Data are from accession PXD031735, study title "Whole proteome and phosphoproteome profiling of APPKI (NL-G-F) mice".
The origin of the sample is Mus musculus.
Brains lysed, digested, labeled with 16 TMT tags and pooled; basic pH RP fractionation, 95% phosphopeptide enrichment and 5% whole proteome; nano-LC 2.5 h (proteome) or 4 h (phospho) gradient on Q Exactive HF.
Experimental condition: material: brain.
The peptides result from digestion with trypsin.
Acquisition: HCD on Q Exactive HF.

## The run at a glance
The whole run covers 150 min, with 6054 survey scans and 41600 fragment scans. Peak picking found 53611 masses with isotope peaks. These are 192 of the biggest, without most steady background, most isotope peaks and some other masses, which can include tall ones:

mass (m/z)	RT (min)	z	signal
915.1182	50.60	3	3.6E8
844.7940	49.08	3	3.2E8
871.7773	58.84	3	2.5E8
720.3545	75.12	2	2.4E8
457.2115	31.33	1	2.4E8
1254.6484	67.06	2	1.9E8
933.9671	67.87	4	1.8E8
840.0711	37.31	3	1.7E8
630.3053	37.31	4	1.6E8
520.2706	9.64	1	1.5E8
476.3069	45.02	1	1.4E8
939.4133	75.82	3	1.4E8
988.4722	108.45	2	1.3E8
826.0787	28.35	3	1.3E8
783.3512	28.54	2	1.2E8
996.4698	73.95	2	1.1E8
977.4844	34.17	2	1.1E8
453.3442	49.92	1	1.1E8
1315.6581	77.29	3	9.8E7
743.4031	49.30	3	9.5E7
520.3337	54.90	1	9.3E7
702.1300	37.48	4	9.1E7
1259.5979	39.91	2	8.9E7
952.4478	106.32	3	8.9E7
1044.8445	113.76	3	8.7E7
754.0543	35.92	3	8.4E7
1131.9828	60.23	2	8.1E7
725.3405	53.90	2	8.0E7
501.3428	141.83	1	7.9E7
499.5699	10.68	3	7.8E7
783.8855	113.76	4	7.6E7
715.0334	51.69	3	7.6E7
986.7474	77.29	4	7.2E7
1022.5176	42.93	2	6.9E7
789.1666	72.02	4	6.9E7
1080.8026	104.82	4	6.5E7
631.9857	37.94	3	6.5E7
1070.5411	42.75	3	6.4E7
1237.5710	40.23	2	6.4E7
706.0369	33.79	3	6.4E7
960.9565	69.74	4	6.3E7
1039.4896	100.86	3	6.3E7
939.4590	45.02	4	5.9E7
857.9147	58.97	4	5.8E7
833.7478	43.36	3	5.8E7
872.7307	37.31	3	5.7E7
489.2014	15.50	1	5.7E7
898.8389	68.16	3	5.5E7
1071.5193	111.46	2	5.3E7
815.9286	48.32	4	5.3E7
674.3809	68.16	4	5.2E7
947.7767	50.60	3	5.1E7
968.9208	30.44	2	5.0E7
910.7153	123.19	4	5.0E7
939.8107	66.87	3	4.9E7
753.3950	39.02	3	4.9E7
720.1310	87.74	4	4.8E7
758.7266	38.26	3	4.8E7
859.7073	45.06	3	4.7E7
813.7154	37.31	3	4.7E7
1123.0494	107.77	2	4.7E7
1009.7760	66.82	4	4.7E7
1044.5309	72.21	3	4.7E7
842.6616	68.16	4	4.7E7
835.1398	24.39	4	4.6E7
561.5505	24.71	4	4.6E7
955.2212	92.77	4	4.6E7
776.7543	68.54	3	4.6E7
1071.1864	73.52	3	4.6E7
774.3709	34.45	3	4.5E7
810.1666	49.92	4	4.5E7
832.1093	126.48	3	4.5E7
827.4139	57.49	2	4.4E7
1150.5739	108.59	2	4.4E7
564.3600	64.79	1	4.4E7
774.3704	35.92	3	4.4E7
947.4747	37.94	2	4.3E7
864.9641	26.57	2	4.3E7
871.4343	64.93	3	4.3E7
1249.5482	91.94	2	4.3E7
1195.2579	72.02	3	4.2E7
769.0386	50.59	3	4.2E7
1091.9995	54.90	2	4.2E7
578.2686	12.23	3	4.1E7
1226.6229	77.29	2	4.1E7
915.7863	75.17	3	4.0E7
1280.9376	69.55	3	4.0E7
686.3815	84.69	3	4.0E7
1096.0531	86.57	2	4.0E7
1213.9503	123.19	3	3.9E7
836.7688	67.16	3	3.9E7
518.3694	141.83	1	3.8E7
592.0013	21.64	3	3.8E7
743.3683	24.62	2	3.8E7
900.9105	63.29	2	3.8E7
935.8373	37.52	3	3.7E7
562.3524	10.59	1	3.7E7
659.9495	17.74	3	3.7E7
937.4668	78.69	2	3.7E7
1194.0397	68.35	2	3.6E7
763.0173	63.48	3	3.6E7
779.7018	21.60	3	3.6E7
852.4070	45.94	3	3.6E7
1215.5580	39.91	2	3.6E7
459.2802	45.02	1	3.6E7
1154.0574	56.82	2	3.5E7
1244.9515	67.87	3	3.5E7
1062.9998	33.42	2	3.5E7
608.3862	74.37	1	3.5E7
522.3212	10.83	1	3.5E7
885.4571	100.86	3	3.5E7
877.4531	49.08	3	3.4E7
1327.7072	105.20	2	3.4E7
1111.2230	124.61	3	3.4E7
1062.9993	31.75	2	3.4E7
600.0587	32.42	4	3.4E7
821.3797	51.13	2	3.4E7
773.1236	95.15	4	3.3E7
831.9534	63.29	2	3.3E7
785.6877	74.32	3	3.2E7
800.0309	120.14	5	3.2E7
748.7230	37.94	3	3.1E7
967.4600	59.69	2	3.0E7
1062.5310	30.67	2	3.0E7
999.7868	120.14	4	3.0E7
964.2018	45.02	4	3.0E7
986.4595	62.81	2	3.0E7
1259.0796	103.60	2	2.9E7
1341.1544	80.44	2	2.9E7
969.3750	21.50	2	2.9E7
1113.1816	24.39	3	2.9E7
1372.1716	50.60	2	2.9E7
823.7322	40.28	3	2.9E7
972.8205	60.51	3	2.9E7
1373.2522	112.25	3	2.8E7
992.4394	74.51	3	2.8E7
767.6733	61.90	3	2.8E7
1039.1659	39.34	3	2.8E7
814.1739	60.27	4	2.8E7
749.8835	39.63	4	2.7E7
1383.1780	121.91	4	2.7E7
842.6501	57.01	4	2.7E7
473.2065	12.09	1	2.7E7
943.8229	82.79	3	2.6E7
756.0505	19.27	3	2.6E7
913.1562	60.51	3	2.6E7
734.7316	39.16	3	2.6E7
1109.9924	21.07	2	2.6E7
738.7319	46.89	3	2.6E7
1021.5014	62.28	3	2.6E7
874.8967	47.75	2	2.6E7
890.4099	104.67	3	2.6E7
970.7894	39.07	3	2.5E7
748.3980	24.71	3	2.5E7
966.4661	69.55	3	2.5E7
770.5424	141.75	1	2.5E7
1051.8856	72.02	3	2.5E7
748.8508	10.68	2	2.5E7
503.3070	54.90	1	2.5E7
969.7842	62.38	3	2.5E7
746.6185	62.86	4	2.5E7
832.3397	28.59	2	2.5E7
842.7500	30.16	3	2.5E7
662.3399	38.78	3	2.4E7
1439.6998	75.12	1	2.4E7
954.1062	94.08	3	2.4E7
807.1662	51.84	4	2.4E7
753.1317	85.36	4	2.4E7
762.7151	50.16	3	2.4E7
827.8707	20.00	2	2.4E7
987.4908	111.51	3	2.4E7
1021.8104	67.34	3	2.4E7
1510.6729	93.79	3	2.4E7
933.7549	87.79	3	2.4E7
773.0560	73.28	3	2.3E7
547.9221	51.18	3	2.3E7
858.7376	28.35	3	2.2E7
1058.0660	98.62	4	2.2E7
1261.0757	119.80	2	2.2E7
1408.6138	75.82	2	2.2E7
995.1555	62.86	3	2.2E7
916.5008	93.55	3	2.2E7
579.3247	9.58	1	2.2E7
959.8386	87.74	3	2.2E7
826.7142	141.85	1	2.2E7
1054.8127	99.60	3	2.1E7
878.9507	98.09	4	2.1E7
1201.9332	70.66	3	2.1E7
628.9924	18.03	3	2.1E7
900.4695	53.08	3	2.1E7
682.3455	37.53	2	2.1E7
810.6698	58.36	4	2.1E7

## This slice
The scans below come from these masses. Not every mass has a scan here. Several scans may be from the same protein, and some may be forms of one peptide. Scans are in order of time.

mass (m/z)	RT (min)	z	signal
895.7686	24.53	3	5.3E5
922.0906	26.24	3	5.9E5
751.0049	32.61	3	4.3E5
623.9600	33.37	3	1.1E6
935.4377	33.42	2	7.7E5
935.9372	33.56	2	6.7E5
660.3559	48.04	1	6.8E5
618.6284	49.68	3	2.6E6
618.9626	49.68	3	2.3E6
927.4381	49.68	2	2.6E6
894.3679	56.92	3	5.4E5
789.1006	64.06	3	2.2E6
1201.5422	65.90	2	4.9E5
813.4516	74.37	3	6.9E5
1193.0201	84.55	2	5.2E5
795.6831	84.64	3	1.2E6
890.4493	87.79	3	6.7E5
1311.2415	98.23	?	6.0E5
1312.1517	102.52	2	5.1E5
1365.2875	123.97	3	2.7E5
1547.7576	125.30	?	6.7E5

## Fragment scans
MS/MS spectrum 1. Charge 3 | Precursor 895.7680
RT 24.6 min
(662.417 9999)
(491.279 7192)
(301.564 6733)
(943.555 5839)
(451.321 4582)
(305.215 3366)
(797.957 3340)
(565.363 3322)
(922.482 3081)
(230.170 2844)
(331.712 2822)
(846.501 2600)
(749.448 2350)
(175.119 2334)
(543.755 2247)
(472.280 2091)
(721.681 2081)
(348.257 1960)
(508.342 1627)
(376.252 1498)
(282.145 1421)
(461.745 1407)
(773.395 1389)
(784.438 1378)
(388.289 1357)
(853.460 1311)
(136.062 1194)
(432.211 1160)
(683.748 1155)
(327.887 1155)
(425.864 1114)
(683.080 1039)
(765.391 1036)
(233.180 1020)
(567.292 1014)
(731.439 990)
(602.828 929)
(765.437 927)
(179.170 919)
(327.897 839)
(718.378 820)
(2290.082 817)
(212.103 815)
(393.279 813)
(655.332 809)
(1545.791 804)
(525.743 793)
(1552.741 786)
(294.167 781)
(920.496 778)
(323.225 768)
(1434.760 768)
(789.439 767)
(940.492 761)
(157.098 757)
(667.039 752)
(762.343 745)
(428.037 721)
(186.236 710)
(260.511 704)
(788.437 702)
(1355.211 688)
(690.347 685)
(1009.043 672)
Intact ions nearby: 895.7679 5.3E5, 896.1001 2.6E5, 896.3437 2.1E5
Proposed peptides:
  (+304.21)-ADHRS(+79.97)S(+79.97)PNVANQPPSPGGK(+304.21) with an M+1 precursor (95%)
Protein: Afadin (Afdn, Q9QZQ1)
Identified fragments: 212.103 internal PN, 282.145 internal PPS, 294.167 internal HR, 305.215 intact tag, 331.712 y4++, 348.257 a1, 376.252 b1, 451.321 y1, 472.280 y7++, 491.279 b2, 508.342 y2, 565.363 y3, 662.417 y4, 731.439 y5-H2O, 749.448 y5, 784.438 b4, 846.501 y6, 853.460 b5-H3PO4, 943.555 y7

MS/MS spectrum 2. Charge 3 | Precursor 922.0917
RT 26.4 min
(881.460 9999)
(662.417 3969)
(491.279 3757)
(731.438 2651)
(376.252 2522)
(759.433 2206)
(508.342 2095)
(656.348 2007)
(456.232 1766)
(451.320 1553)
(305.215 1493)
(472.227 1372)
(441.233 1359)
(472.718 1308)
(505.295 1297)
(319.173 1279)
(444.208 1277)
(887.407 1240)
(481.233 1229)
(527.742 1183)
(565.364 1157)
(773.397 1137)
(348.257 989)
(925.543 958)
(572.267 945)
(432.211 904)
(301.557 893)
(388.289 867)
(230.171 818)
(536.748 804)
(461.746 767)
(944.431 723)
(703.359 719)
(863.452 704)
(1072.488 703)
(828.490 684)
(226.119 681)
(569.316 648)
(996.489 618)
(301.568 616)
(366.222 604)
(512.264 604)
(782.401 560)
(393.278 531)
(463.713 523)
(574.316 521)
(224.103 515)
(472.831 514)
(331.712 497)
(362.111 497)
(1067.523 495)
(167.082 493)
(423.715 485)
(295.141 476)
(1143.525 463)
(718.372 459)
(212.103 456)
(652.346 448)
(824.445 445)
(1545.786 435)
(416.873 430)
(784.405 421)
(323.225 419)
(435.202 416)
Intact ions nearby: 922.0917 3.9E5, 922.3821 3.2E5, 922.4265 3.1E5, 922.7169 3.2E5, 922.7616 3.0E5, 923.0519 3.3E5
Proposed peptides:
  (+304.21)-ADHRS(+79.97)S(+79.97)PNVANQPPS(+79.97)PGGK(+304.21) (65%)
Protein: Afadin (Afdn, Q9QZQ1), if the peptide is right
Identified fragments: 212.103 internal PGG, 305.215 intact tag, 331.712 y4++, 348.257 a1, 362.111 internal PPS(+79.97), 366.222 y5-H3PO4++, 376.252 b1, 451.320 y1, 491.279 b2, 508.342 y2, 512.264 y7++, 565.364 y3, 662.417 y4, 718.372 y11++, 731.438 y5-H3PO4, 828.490 y6-H3PO4, 925.543 y7-H3PO4

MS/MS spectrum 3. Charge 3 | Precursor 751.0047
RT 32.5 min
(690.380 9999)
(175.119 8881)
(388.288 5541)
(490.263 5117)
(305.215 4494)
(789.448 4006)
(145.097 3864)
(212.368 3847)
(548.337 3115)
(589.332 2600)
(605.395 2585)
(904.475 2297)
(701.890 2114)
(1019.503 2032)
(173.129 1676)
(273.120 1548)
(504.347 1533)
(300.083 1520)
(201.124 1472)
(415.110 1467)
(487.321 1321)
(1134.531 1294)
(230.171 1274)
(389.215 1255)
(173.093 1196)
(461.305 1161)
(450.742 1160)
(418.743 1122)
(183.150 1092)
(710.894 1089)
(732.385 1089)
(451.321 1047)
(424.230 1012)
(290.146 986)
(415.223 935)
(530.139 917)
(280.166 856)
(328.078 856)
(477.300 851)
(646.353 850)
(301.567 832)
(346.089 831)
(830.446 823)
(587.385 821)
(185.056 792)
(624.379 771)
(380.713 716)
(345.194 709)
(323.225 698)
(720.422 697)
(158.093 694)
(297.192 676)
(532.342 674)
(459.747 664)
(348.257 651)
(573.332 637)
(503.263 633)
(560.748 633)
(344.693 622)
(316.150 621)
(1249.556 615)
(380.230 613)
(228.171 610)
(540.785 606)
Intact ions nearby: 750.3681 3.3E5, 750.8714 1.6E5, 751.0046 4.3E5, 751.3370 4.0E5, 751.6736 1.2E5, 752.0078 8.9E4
Proposed peptides:
  (+304.21)-RQEEGY(+79.97)YS(+79.97)RLEAER with an M+1 precursor (20%)
  (+304.21)-RQEEGYY(+79.97)S(+79.97)RLEAER with an M+1 precursor (15%)
  (+304.21)-RQEEGY(+79.97)Y(+79.97)SRLEAER with an M+1 precursor (5%)
The doubt is over which residue is modified.
Protein: Afadin (Afdn, Q9QZQ1), if the peptide is right
Identified fragments for the first candidate: 158.093 y1-NH3, 175.119 y1, 305.215 intact tag, 415.223 b4-H2O++, 424.230 b4++, 503.263 y8-H3PO4++, 830.446 b4-NH3, 904.475 b5

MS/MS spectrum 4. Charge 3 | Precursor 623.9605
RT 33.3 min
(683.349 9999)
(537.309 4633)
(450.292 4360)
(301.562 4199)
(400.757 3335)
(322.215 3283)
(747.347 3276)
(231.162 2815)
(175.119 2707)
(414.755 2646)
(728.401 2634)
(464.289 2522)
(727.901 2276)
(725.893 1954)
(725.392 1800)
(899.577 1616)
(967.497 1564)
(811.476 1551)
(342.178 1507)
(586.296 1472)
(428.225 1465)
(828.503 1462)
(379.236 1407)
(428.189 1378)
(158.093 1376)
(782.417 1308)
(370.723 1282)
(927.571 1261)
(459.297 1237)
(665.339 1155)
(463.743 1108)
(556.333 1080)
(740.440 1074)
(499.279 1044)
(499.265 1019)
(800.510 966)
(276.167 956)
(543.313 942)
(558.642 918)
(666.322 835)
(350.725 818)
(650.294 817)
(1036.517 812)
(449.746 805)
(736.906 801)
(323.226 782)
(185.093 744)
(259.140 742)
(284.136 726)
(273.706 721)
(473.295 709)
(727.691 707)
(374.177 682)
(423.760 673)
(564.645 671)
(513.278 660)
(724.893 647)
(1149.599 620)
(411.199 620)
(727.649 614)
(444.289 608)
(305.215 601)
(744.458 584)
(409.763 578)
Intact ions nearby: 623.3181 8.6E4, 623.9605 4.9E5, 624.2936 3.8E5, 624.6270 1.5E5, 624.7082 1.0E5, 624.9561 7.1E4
Proposed peptides:
  (+304.21)-RLS(+79.97)GGAVPSAS(+79.97)M(+15.99)TR (70%)
  (+304.21)-RLS(+79.97)GGAVPS(+79.97)ASM(+15.99)TR (30%)
The doubt is over which residue is modified.
Protein: Protein NDRG4 (Ndrg4, Q8BTG7)
Identified fragments for the first candidate: 158.093 y1-NH3, 175.119 y1, 231.162 b1++, 259.140 y2-NH3, 276.167 y2, 305.215 intact tag, 322.215 b3-H3PO4++, 350.725 b4-H3PO4++, 374.177 y7-H3PO4++, 379.236 b5-H3PO4++, 414.755 b6-H3PO4++, 428.225 b5++, 463.743 b6++, 464.289 b7-H3PO4++, 513.278 b7++, 556.333 b9-H3PO4++, 650.294 y6-H3PO4, 747.347 y7-H3PO4, 828.503 b6-H3PO4, 927.571 b7-H3PO4

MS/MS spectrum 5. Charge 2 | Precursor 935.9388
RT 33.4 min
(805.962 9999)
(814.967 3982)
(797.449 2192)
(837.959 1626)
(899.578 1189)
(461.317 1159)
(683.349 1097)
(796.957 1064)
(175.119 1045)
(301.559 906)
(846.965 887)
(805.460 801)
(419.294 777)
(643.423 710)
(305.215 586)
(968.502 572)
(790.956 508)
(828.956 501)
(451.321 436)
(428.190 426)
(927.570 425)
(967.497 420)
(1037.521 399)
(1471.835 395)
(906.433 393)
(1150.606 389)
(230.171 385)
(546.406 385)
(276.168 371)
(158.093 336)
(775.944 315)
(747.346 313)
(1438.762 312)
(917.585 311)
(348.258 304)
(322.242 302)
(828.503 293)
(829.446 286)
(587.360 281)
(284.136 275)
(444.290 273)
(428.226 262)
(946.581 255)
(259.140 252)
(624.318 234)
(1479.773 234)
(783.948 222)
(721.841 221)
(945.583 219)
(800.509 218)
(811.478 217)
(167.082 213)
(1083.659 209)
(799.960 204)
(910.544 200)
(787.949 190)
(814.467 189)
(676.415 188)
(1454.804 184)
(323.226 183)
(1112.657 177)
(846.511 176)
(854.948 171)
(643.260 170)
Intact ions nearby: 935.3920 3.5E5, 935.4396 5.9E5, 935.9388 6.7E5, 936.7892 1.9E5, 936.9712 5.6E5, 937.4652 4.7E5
Proposed peptides:
  (+304.21)-RLS(+79.97)GGAVPS(+79.97)ASM(+15.99)TR with an M+1 precursor (45%)
  (+304.21)-RLS(+79.97)GGAVPSAS(+79.97)M(+15.99)TR with an M+1 precursor (35%)
The doubt is over which residue is modified.
Protein: Protein NDRG4 (Ndrg4, Q8BTG7), if the peptide is right
Identified fragments for the first candidate: 158.093 y1-NH3, 175.119 y1, 259.140 y2-NH3, 276.168 y2, 305.215 intact tag, 461.317 b1, 546.406 a2, 643.423 b3-H3PO4, 747.346 y7-H3PO4, 828.503 b6-H3PO4, 927.570 b7-H3PO4

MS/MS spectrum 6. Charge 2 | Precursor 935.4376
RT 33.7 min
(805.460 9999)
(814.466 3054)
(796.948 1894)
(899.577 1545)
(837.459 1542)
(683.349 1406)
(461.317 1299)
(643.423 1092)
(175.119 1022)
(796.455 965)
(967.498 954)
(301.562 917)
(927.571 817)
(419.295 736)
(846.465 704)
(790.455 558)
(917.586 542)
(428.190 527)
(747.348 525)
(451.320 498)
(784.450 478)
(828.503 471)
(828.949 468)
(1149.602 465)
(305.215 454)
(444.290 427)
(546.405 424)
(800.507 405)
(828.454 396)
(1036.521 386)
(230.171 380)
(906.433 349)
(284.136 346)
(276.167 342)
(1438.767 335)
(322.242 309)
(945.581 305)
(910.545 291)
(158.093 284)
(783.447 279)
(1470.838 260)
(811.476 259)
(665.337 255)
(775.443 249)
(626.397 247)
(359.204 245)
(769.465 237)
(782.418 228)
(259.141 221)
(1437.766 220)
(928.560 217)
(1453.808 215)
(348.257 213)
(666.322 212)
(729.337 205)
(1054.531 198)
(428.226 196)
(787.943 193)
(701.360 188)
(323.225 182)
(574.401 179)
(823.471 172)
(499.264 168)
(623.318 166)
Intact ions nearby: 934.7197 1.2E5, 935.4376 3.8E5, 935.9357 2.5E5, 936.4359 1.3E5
Proposed peptides:
  (+304.21)-RLS(+79.97)GGAVPS(+79.97)ASM(+15.99)TR (55%)
  (+304.21)-RLS(+79.97)GGAVPSAS(+79.97)M(+15.99)TR (40%)
The doubt is over which residue is modified.
Protein: Protein NDRG4 (Ndrg4, Q8BTG7)
Identified fragments for the first candidate: 158.093 y1-NH3, 175.119 y1, 259.141 y2-NH3, 276.167 y2, 305.215 intact tag, 359.204 y3-CH4SO, 461.317 b1, 546.405 a2, 574.401 b2, 643.423 b3-H3PO4, 747.348 y7-H3PO4, 828.503 b6-H3PO4, 927.571 b7-H3PO4

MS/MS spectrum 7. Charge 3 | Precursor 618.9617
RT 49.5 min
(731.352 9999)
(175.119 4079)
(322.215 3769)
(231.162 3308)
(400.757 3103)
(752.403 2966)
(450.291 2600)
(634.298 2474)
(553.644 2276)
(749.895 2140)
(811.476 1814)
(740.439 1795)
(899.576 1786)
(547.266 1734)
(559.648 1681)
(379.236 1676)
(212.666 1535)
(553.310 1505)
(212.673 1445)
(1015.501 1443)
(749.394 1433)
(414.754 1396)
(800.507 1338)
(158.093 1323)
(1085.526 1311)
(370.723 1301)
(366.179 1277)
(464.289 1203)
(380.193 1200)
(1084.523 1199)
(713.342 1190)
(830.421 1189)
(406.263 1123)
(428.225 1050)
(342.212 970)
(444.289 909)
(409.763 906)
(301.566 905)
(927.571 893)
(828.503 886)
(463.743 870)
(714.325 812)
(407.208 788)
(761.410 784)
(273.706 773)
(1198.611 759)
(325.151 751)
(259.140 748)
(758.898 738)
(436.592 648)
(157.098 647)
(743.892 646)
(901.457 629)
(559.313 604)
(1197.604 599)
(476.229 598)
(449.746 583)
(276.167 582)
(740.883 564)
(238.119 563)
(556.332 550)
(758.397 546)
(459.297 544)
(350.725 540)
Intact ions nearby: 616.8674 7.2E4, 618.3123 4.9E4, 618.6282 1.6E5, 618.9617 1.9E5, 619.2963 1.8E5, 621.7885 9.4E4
Proposed peptides:
  (+304.21)-RLS(+79.97)GGAVPSAS(+79.97)MTR with an M+1 precursor (98%)
Protein: Protein NDRG4 (Ndrg4, Q8BTG7)
Identified fragments: 158.093 y1-NH3, 175.119 y1, 231.162 b1++, 259.140 y2-NH3, 276.167 y2, 322.215 b3-H3PO4++, 350.725 b4-H3PO4++, 366.179 y7-H3PO4++, 379.236 b5-H3PO4++, 407.208 y3, 414.754 b6-H3PO4++, 428.225 b5++, 463.743 b6++, 464.289 b7-H3PO4++, 476.229 y4-H3PO4, 547.266 y5-H3PO4, 556.332 b9-H3PO4++, 634.298 y6-H3PO4, 731.352 y7-H3PO4, 828.503 b6-H3PO4, 830.421 y8-H3PO4, 901.457 y9-H3PO4, 927.571 b7-H3PO4, 1015.501 y11-H3PO4

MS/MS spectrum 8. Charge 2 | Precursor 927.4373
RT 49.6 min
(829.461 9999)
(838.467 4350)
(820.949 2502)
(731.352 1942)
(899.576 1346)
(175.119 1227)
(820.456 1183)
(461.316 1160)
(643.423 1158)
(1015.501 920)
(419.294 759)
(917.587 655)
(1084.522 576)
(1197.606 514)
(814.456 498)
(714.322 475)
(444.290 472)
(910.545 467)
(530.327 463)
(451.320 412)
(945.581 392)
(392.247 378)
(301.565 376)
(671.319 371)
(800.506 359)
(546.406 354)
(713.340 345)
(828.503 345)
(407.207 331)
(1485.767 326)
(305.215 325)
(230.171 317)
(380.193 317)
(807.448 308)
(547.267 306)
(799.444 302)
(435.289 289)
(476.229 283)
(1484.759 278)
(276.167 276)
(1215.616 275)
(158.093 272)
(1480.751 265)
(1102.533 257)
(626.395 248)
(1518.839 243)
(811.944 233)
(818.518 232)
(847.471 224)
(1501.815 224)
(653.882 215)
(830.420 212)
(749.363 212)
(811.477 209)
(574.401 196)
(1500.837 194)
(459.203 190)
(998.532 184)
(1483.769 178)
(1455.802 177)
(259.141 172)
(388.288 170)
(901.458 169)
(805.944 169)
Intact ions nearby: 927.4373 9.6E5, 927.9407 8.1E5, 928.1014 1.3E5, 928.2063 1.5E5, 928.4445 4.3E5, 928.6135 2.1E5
Proposed peptides:
  (+304.21)-RLS(+79.97)GGAVPSAS(+79.97)MTR (90%)
  (+304.21)-RLS(+79.97)GGAVPS(+79.97)ASMTR (5%)
The doubt is over which residue is modified.
Protein: Protein NDRG4 (Ndrg4, Q8BTG7)
Identified fragments for the first candidate: 158.093 y1-NH3, 175.119 y1, 259.141 y2-NH3, 276.167 y2, 305.215 intact tag, 407.207 y3, 461.316 b1, 476.229 y4-H3PO4, 546.406 a2, 547.267 y5-H3PO4, 574.401 b2, 643.423 b3-H3PO4, 731.352 y7-H3PO4, 828.503 b6-H3PO4, 830.420 y8-H3PO4, 901.458 y9-H3PO4, 1015.501 y11-H3PO4

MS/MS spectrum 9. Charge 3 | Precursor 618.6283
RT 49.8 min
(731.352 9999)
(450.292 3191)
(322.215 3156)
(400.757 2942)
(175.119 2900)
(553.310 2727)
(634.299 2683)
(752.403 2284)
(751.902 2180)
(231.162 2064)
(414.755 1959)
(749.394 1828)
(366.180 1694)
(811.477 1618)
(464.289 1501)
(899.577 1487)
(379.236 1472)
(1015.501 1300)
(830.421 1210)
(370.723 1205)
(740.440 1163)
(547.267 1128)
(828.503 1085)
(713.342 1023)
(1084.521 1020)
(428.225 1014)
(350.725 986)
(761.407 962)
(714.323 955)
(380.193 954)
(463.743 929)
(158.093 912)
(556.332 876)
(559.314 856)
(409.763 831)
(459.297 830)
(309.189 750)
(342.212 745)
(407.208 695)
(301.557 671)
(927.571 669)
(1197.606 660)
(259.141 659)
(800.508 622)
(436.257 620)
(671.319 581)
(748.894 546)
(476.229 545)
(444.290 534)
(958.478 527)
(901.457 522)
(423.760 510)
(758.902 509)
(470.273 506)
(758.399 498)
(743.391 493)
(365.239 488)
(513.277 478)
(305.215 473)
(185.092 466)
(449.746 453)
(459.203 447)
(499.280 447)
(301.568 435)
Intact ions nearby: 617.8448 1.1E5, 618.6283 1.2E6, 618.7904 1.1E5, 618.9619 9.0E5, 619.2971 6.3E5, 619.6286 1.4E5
Proposed peptides:
  (+304.21)-RLS(+79.97)GGAVPSAS(+79.97)MTR (95%)
Protein: Protein NDRG4 (Ndrg4, Q8BTG7)
Identified fragments: 158.093 y1-NH3, 175.119 y1, 185.092 internal PS, 231.162 b1++, 259.141 y2-NH3, 305.215 intact tag, 322.215 b3-H3PO4++, 350.725 b4-H3PO4++, 366.180 y7-H3PO4++, 379.236 b5-H3PO4++, 407.208 y3, 414.755 b6-H3PO4++, 428.225 b5++, 463.743 b6++, 464.289 b7-H3PO4++, 476.229 y4-H3PO4, 513.277 b7++, 547.267 y5-H3PO4, 556.332 b9-H3PO4++, 634.299 y6-H3PO4, 731.352 y7-H3PO4, 828.503 b6-H3PO4, 830.421 y8-H3PO4, 901.457 y9-H3PO4, 927.571 b7-H3PO4, 958.478 y10-H3PO4, 1015.501 y11-H3PO4

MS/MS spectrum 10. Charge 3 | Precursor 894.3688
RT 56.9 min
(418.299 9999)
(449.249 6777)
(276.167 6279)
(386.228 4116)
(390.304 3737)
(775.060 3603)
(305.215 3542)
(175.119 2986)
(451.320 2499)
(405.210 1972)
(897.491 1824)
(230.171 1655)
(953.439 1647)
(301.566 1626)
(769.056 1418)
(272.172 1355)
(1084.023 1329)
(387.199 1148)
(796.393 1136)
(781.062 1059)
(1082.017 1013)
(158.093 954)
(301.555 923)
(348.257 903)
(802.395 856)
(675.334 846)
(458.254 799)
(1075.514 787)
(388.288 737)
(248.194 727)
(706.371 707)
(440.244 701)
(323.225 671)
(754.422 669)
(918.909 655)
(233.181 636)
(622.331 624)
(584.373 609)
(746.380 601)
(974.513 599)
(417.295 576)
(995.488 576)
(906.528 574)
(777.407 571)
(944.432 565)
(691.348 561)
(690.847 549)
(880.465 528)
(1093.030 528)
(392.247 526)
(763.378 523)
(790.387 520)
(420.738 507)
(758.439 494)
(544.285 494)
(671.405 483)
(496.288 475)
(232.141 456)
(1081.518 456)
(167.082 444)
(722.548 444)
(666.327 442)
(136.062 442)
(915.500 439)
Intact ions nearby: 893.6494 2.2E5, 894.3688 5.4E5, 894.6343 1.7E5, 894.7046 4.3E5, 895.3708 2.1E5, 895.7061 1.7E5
Proposed peptides:
  (+304.21)-LPS(+79.97)SSSEM(+15.99)GS(+79.97)QDGS(+79.97)PLRETR (25%)
  (+304.21)-LPSS(+79.97)SSEM(+15.99)GS(+79.97)QDGS(+79.97)PLRETR (20%)
  (+304.21)-LPSSS(+79.97)SEM(+15.99)GS(+79.97)QDGS(+79.97)PLRETR (20%)
  (+304.21)-LPSSSS(+79.97)EM(+15.99)GS(+79.97)QDGS(+79.97)PLRETR (15%)
The doubt is over which residue is modified.
Protein: Glutathione hydrolase 7 (Ggt7, Q99JP7), if the peptide is right
Identified fragments for the first candidate: 158.093 y1-NH3, 175.119 y1, 276.167 y2, 305.215 intact tag, 386.228 y6++, 387.199 y3-H2O, 390.304 a1, 405.210 y3, 418.299 b1, 420.738 y7-H3PO4++, 449.249 y8-H3PO4++, 496.288 internal PLRE, 544.285 y4-NH3, 584.373 b3-H3PO4, 671.405 b4-H3PO4, 754.422 y6-NH3, 758.439 b5-H3PO4, 897.491 y8-H3PO4, 974.513 b7-H3PO4

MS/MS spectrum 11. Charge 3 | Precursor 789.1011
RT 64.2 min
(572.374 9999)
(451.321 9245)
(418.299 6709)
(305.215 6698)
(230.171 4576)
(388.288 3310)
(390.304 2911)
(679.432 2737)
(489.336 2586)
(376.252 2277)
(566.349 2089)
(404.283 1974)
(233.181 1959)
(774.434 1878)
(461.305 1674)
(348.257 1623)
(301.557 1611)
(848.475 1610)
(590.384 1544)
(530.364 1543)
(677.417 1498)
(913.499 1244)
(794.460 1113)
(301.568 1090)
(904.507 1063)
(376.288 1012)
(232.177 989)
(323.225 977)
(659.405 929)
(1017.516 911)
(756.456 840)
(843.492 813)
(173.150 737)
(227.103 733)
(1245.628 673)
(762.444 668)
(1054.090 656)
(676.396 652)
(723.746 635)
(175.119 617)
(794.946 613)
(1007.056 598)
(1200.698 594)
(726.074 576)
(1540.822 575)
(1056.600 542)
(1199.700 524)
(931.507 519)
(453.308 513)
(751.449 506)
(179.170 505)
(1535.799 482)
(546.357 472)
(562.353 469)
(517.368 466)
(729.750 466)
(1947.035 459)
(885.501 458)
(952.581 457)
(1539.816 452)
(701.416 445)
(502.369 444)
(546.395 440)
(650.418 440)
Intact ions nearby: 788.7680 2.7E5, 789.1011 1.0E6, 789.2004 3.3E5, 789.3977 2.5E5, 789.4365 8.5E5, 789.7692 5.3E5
Proposed peptides:
  (+304.21)-LAT(+79.97)PEDK(+304.21)QDIDK(+304.21) (99%)
Protein: Septin-5 (Septin5, Q9Z2Q6)
Identified fragments: 227.103 internal PE, 305.215 intact tag, 390.304 a1, 418.299 b1, 451.321 y1, 489.336 b2, 566.349 y2, 572.374 b3-H3PO4, 676.396 internal DK(+304.21)Q, 679.432 y3, 774.434 internal PEDK(+304.21), 794.460 y4, 794.946 b9-H3PO4++, 848.475 y9++, 904.507 y5-H2O, 913.499 b6-H3PO4, 1017.516 internal PEDK(+304.21)QD

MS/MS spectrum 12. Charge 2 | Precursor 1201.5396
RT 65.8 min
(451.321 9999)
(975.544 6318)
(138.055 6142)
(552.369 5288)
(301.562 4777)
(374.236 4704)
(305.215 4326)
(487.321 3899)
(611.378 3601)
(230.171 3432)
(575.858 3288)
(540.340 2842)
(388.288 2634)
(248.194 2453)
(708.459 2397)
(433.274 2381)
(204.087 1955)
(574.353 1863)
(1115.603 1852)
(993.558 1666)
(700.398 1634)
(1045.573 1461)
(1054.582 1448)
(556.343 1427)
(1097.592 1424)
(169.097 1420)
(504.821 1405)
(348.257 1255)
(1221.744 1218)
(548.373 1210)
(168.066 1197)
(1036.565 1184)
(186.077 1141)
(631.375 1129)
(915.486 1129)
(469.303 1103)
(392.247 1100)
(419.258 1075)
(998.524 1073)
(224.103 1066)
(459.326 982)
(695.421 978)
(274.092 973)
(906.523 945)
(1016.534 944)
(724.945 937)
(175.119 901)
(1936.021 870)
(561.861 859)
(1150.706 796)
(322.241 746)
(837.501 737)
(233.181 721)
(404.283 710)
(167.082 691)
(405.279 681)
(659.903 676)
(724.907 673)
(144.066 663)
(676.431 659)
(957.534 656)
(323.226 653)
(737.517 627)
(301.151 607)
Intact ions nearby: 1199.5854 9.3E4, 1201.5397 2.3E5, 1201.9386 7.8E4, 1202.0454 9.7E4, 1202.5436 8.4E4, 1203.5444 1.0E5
Proposed peptides:
  (+304.21)-S(+79.97)LSGS(+79.97)TNTVSS(+79.97)EGVTK(+304.21) (25%)
  (+304.21)-S(+79.97)LSGST(+79.97)NTVSS(+79.97)EGVTK(+304.21) (20%)
  (+304.21)-S(+79.97)LSGSTNT(+79.97)VSS(+79.97)EGVTK(+304.21) (10%)
The doubt is over which residue is modified.
Protein: Syntaxin-binding protein 5-like (Stxbp5l, Q5DQR4), if the peptide is right
Identified fragments for the first candidate: 305.215 intact tag, 451.321 y1, 487.321 b2-H3PO4, 552.369 y2, 574.353 b3-H3PO4, 631.375 b4-H3PO4, 708.459 y4, 837.501 y5, 906.523 y6-H3PO4, 993.558 y7-H3PO4

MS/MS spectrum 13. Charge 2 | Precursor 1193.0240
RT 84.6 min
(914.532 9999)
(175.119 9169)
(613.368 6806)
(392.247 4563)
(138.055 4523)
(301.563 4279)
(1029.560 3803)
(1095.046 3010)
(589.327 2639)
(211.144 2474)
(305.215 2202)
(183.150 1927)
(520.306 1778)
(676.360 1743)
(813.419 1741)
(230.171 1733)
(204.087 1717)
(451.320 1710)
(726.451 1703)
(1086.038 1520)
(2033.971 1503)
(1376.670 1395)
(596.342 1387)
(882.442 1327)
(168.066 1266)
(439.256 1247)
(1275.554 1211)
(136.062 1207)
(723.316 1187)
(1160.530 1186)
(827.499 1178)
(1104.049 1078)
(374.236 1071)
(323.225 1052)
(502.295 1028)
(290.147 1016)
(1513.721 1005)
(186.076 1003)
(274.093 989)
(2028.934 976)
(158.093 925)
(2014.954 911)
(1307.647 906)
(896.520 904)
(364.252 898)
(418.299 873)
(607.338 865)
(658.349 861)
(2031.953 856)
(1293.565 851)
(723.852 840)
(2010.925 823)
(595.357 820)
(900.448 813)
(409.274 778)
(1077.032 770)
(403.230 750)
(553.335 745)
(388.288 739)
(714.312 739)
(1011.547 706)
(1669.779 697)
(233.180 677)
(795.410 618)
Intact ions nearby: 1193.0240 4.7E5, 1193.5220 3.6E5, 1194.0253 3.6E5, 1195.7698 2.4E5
Proposed peptides:
  (+304.21)-SQSS(+79.97)HS(+79.97)YDDSTLPLIDR (90%)
  (+304.21)-SQS(+79.97)SHS(+79.97)YDDSTLPLIDR (5%)
The doubt is over which residue is modified.
Protein: Catenin delta-1 (Ctnnd1, P30999)
Identified fragments for the first candidate: 158.093 y1-NH3, 175.119 y1, 183.150 internal LP-CO, 211.144 internal LP, 290.147 y2, 305.215 intact tag, 364.252 a1, 392.247 b1, 403.230 y3, 439.256 internal PLID, 502.295 b2-H2O, 520.306 b2, 589.327 b3-H2O, 595.357 y5-H2O, 596.342 y5-NH3, 607.338 b3, 613.368 y5, 676.360 b4-H3PO4, 726.451 y6, 813.419 b5-H3PO4, 827.499 y7, 896.520 y8-H2O, 914.532 y8, 1011.547 y9-H2O, 1029.560 y9, 1307.647 y11, 1376.670 y12-H3PO4, 1513.721 y13-H3PO4

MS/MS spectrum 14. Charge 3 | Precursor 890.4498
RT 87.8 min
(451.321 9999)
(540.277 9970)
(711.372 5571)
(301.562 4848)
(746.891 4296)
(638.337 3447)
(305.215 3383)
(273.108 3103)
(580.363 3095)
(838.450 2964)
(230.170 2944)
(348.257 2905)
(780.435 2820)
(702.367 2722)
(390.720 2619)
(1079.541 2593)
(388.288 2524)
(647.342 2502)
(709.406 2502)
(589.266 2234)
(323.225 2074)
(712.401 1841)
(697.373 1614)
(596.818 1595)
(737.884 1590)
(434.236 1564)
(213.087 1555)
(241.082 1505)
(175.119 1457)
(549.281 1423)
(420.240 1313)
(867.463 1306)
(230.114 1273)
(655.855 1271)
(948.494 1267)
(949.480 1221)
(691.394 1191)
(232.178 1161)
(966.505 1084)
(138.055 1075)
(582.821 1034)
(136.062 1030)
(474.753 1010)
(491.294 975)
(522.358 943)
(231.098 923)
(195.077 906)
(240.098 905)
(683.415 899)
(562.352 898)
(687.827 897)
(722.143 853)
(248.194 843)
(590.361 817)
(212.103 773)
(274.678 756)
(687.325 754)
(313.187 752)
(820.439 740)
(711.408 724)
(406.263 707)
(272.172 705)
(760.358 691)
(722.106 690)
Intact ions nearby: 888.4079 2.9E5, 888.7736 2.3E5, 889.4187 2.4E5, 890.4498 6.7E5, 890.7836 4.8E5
Proposed peptides:
  (+304.21)-RSYS(+79.97)SPDITQALQEEEK(+304.21) (85%)
  (+304.21)-RSYSS(+79.97)PDITQALQEEEK(+304.21) (15%)
The doubt is over which residue is modified.
Protein: Ubiquitin carboxyl-terminal hydrolase 8 (Usp8, Q80U87)
Identified fragments for the first candidate: 212.103 internal TQ-H2O, 213.087 internal PD, 230.114 internal TQ, 274.678 b2++, 305.215 intact tag, 313.187 internal QAL, 390.720 b4-H3PO4++, 434.236 b5-H3PO4++, 451.321 y1, 474.753 y5-H2O++, 540.277 b7-H3PO4++, 562.352 y2-H2O, 580.363 y2, 589.266 b7++, 596.818 b8-H3PO4++, 647.342 b9-H3PO4++, 683.415 a3, 687.325 b9-H2O++, 687.827 b9-H2O++ iso1, 691.394 y3-H2O, 709.406 y3, 711.372 b10-H3PO4++, 711.408 b3, 746.891 b11-H3PO4++, 760.358 b10++, 780.435 b4-H3PO4, 820.439 y4-H2O, 838.450 y4, 867.463 b5-H3PO4, 948.494 y5-H2O, 949.480 y5-NH3, 966.505 y5, 1079.541 b7-H3PO4

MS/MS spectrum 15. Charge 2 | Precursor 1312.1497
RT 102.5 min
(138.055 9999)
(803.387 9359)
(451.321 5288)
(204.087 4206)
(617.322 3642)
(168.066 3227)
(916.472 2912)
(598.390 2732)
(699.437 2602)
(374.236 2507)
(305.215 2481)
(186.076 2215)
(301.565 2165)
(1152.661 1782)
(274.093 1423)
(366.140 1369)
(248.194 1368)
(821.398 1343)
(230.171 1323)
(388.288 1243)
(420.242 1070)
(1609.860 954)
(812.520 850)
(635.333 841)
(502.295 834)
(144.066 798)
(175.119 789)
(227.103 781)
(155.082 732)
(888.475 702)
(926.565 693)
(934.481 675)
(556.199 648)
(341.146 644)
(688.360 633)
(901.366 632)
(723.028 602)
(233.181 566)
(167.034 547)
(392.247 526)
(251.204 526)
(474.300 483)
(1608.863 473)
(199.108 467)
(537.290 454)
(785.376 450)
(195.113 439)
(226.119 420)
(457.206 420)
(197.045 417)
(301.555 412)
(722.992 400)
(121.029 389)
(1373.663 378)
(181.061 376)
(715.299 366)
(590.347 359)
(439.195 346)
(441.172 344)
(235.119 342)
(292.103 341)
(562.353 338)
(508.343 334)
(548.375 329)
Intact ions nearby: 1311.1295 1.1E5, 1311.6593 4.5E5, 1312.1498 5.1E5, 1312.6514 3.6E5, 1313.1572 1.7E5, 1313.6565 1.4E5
Proposed peptides:
  (+304.21)-S(+79.97)QDADLPGSSGAPENLTFK(+304.21) with an M+1 precursor (98%)
Protein: Afadin (Afdn, Q9QZQ1)
Identified fragments: 226.119 internal GAP, 305.215 intact tag, 341.146 internal PEN, 451.321 y1, 457.206 internal PGSSGA, 502.295 b2-H3PO4, 598.390 y2, 617.322 b3-H3PO4, 688.360 b4-H3PO4, 699.437 y3, 715.299 b3, 803.387 b5-H3PO4, 812.520 y4, 901.366 b5, 916.472 b6-H3PO4, 926.565 y5, 1152.661 y7, 1608.863 y13, 1609.860 y13 iso1

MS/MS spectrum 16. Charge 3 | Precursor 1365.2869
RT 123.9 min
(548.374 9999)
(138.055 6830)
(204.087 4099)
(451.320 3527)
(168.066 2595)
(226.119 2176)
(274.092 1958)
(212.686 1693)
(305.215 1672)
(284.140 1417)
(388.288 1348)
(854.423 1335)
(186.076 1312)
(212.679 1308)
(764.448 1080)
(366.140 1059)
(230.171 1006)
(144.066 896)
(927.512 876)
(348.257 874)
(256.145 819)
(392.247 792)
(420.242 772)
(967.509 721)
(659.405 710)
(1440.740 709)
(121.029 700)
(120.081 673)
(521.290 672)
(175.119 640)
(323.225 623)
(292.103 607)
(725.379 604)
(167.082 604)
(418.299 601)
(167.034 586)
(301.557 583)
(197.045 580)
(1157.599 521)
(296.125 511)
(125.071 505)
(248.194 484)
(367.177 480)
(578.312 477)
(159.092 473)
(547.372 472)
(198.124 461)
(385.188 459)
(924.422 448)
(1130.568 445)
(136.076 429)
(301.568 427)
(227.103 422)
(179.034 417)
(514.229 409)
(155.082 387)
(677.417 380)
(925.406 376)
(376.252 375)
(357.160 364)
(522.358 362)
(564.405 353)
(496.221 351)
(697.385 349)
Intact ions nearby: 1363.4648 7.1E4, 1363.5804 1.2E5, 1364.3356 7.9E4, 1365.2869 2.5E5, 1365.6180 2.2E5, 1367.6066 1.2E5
Proposed peptides:
  (+304.21)-SEGFELYNNS(+79.97)AQN(+0.98)GSPESPQMPWTEYSEPK(+304.21) with an M+1 precursor (40%)
  (+304.21)-SEGFELYNNSAQNGS(+79.97)PESPQMPWTEYSEPK(+304.21) with an M+2 precursor (10%)
  (+304.21)-SEGFELYNNSAQNGSPES(+79.97)PQMPWTEYSEPK(+304.21) with an M+2 precursor (10%)
  (+304.21)-SEGFELYNN(+0.98)S(+79.97)AQNGSPESPQMPWTEYSEPK(+304.21) with an M+1 precursor (10%)
Protein: Afadin (Afdn, Q9QZQ1), if the peptide is right
Identified fragments for the first candidate: 120.081 imm(F), 136.076 imm(Y), 159.092 imm(W), 305.215 intact tag, 357.160 internal PQM, 367.177 internal PWT-H2O, 385.188 internal PWT, 392.247 b1, 451.320 y1, 514.229 internal PWTE, 521.290 b2, 548.374 y2, 578.312 b3, 659.405 y3-H2O, 677.417 y3, 697.385 a4, 725.379 b4, 764.448 y4, 854.423 b5, 927.512 y5, 967.509 b6, 1130.568 b7, 1157.599 y7, 1440.740 y9

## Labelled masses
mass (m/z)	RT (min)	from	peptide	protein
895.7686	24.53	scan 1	(+304.21)-ADHRS(+79.97)S(+79.97)PNVANQPPSPGGK(+304.21) with an M+1 precursor	Afdn
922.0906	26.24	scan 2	(+304.21)-ADHRS(+79.97)S(+79.97)PNVANQPPS(+79.97)PGGK(+304.21) (uncertain)	Afdn, if the peptide is right
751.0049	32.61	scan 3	(+304.21)-RQEEGY(+79.97)YS(+79.97)RLEAER with an M+1 precursor (only a guess)	Afdn, if the peptide is right
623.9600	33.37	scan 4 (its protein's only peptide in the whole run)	(+304.21)-RLS(+79.97)GGAVPSAS(+79.97)M(+15.99)TR (site uncertain)	Ndrg4 (rests on one peptide)
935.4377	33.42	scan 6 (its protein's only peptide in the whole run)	(+304.21)-RLS(+79.97)GGAVPS(+79.97)ASM(+15.99)TR (site uncertain)	Ndrg4 (rests on one peptide)
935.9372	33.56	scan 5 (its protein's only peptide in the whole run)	(+304.21)-RLS(+79.97)GGAVPS(+79.97)ASM(+15.99)TR with an M+1 precursor (only a guess)	Ndrg4, if the peptide is right (rests on one peptide)
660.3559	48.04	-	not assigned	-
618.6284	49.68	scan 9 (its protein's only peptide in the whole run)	(+304.21)-RLS(+79.97)GGAVPSAS(+79.97)MTR	Ndrg4 (rests on one peptide)
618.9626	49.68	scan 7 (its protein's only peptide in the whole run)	(+304.21)-RLS(+79.97)GGAVPSAS(+79.97)MTR with an M+1 precursor	Ndrg4 (rests on one peptide)
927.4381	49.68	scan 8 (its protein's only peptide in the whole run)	(+304.21)-RLS(+79.97)GGAVPSAS(+79.97)MTR (site uncertain)	Ndrg4 (rests on one peptide)
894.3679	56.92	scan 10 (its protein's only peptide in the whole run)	(+304.21)-LPS(+79.97)SSSEM(+15.99)GS(+79.97)QDGS(+79.97)PLRETR (only a guess)	Ggt7, if the peptide is right (rests on one peptide)
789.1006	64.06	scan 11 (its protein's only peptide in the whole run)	(+304.21)-LAT(+79.97)PEDK(+304.21)QDIDK(+304.21)	Septin5 (rests on one peptide)
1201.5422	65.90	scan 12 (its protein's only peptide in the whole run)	(+304.21)-S(+79.97)LSGS(+79.97)TNTVSS(+79.97)EGVTK(+304.21) (only a guess)	Stxbp5l, if the peptide is right (rests on one peptide)
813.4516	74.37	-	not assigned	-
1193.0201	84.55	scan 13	(+304.21)-SQSS(+79.97)HS(+79.97)YDDSTLPLIDR (site uncertain)	Ctnnd1
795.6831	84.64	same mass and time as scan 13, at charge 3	(+304.21)-SQSS(+79.97)HS(+79.97)YDDSTLPLIDR (site uncertain)	Ctnnd1
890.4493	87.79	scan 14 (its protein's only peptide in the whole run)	(+304.21)-RSYS(+79.97)SPDITQALQEEEK(+304.21) (site uncertain)	Usp8 (rests on one peptide)
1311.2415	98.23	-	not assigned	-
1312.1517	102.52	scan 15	(+304.21)-S(+79.97)QDADLPGSSGAPENLTFK(+304.21) with an M+1 precursor	Afdn
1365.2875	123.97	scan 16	(+304.21)-SEGFELYNNS(+79.97)AQN(+0.98)GSPESPQMPWTEYSEPK(+304.21) with an M+1 precursor (only a guess)	Afdn, if the peptide is right
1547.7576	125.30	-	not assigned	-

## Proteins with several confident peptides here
- Scans 1 and 15: 2 peptides of Afadin (Afdn, Q9QZQ1). These scans cover residues 1168-1186 and 1770-1788 of its 1820 residues. Scans 2, 3 and 16 may belong here too.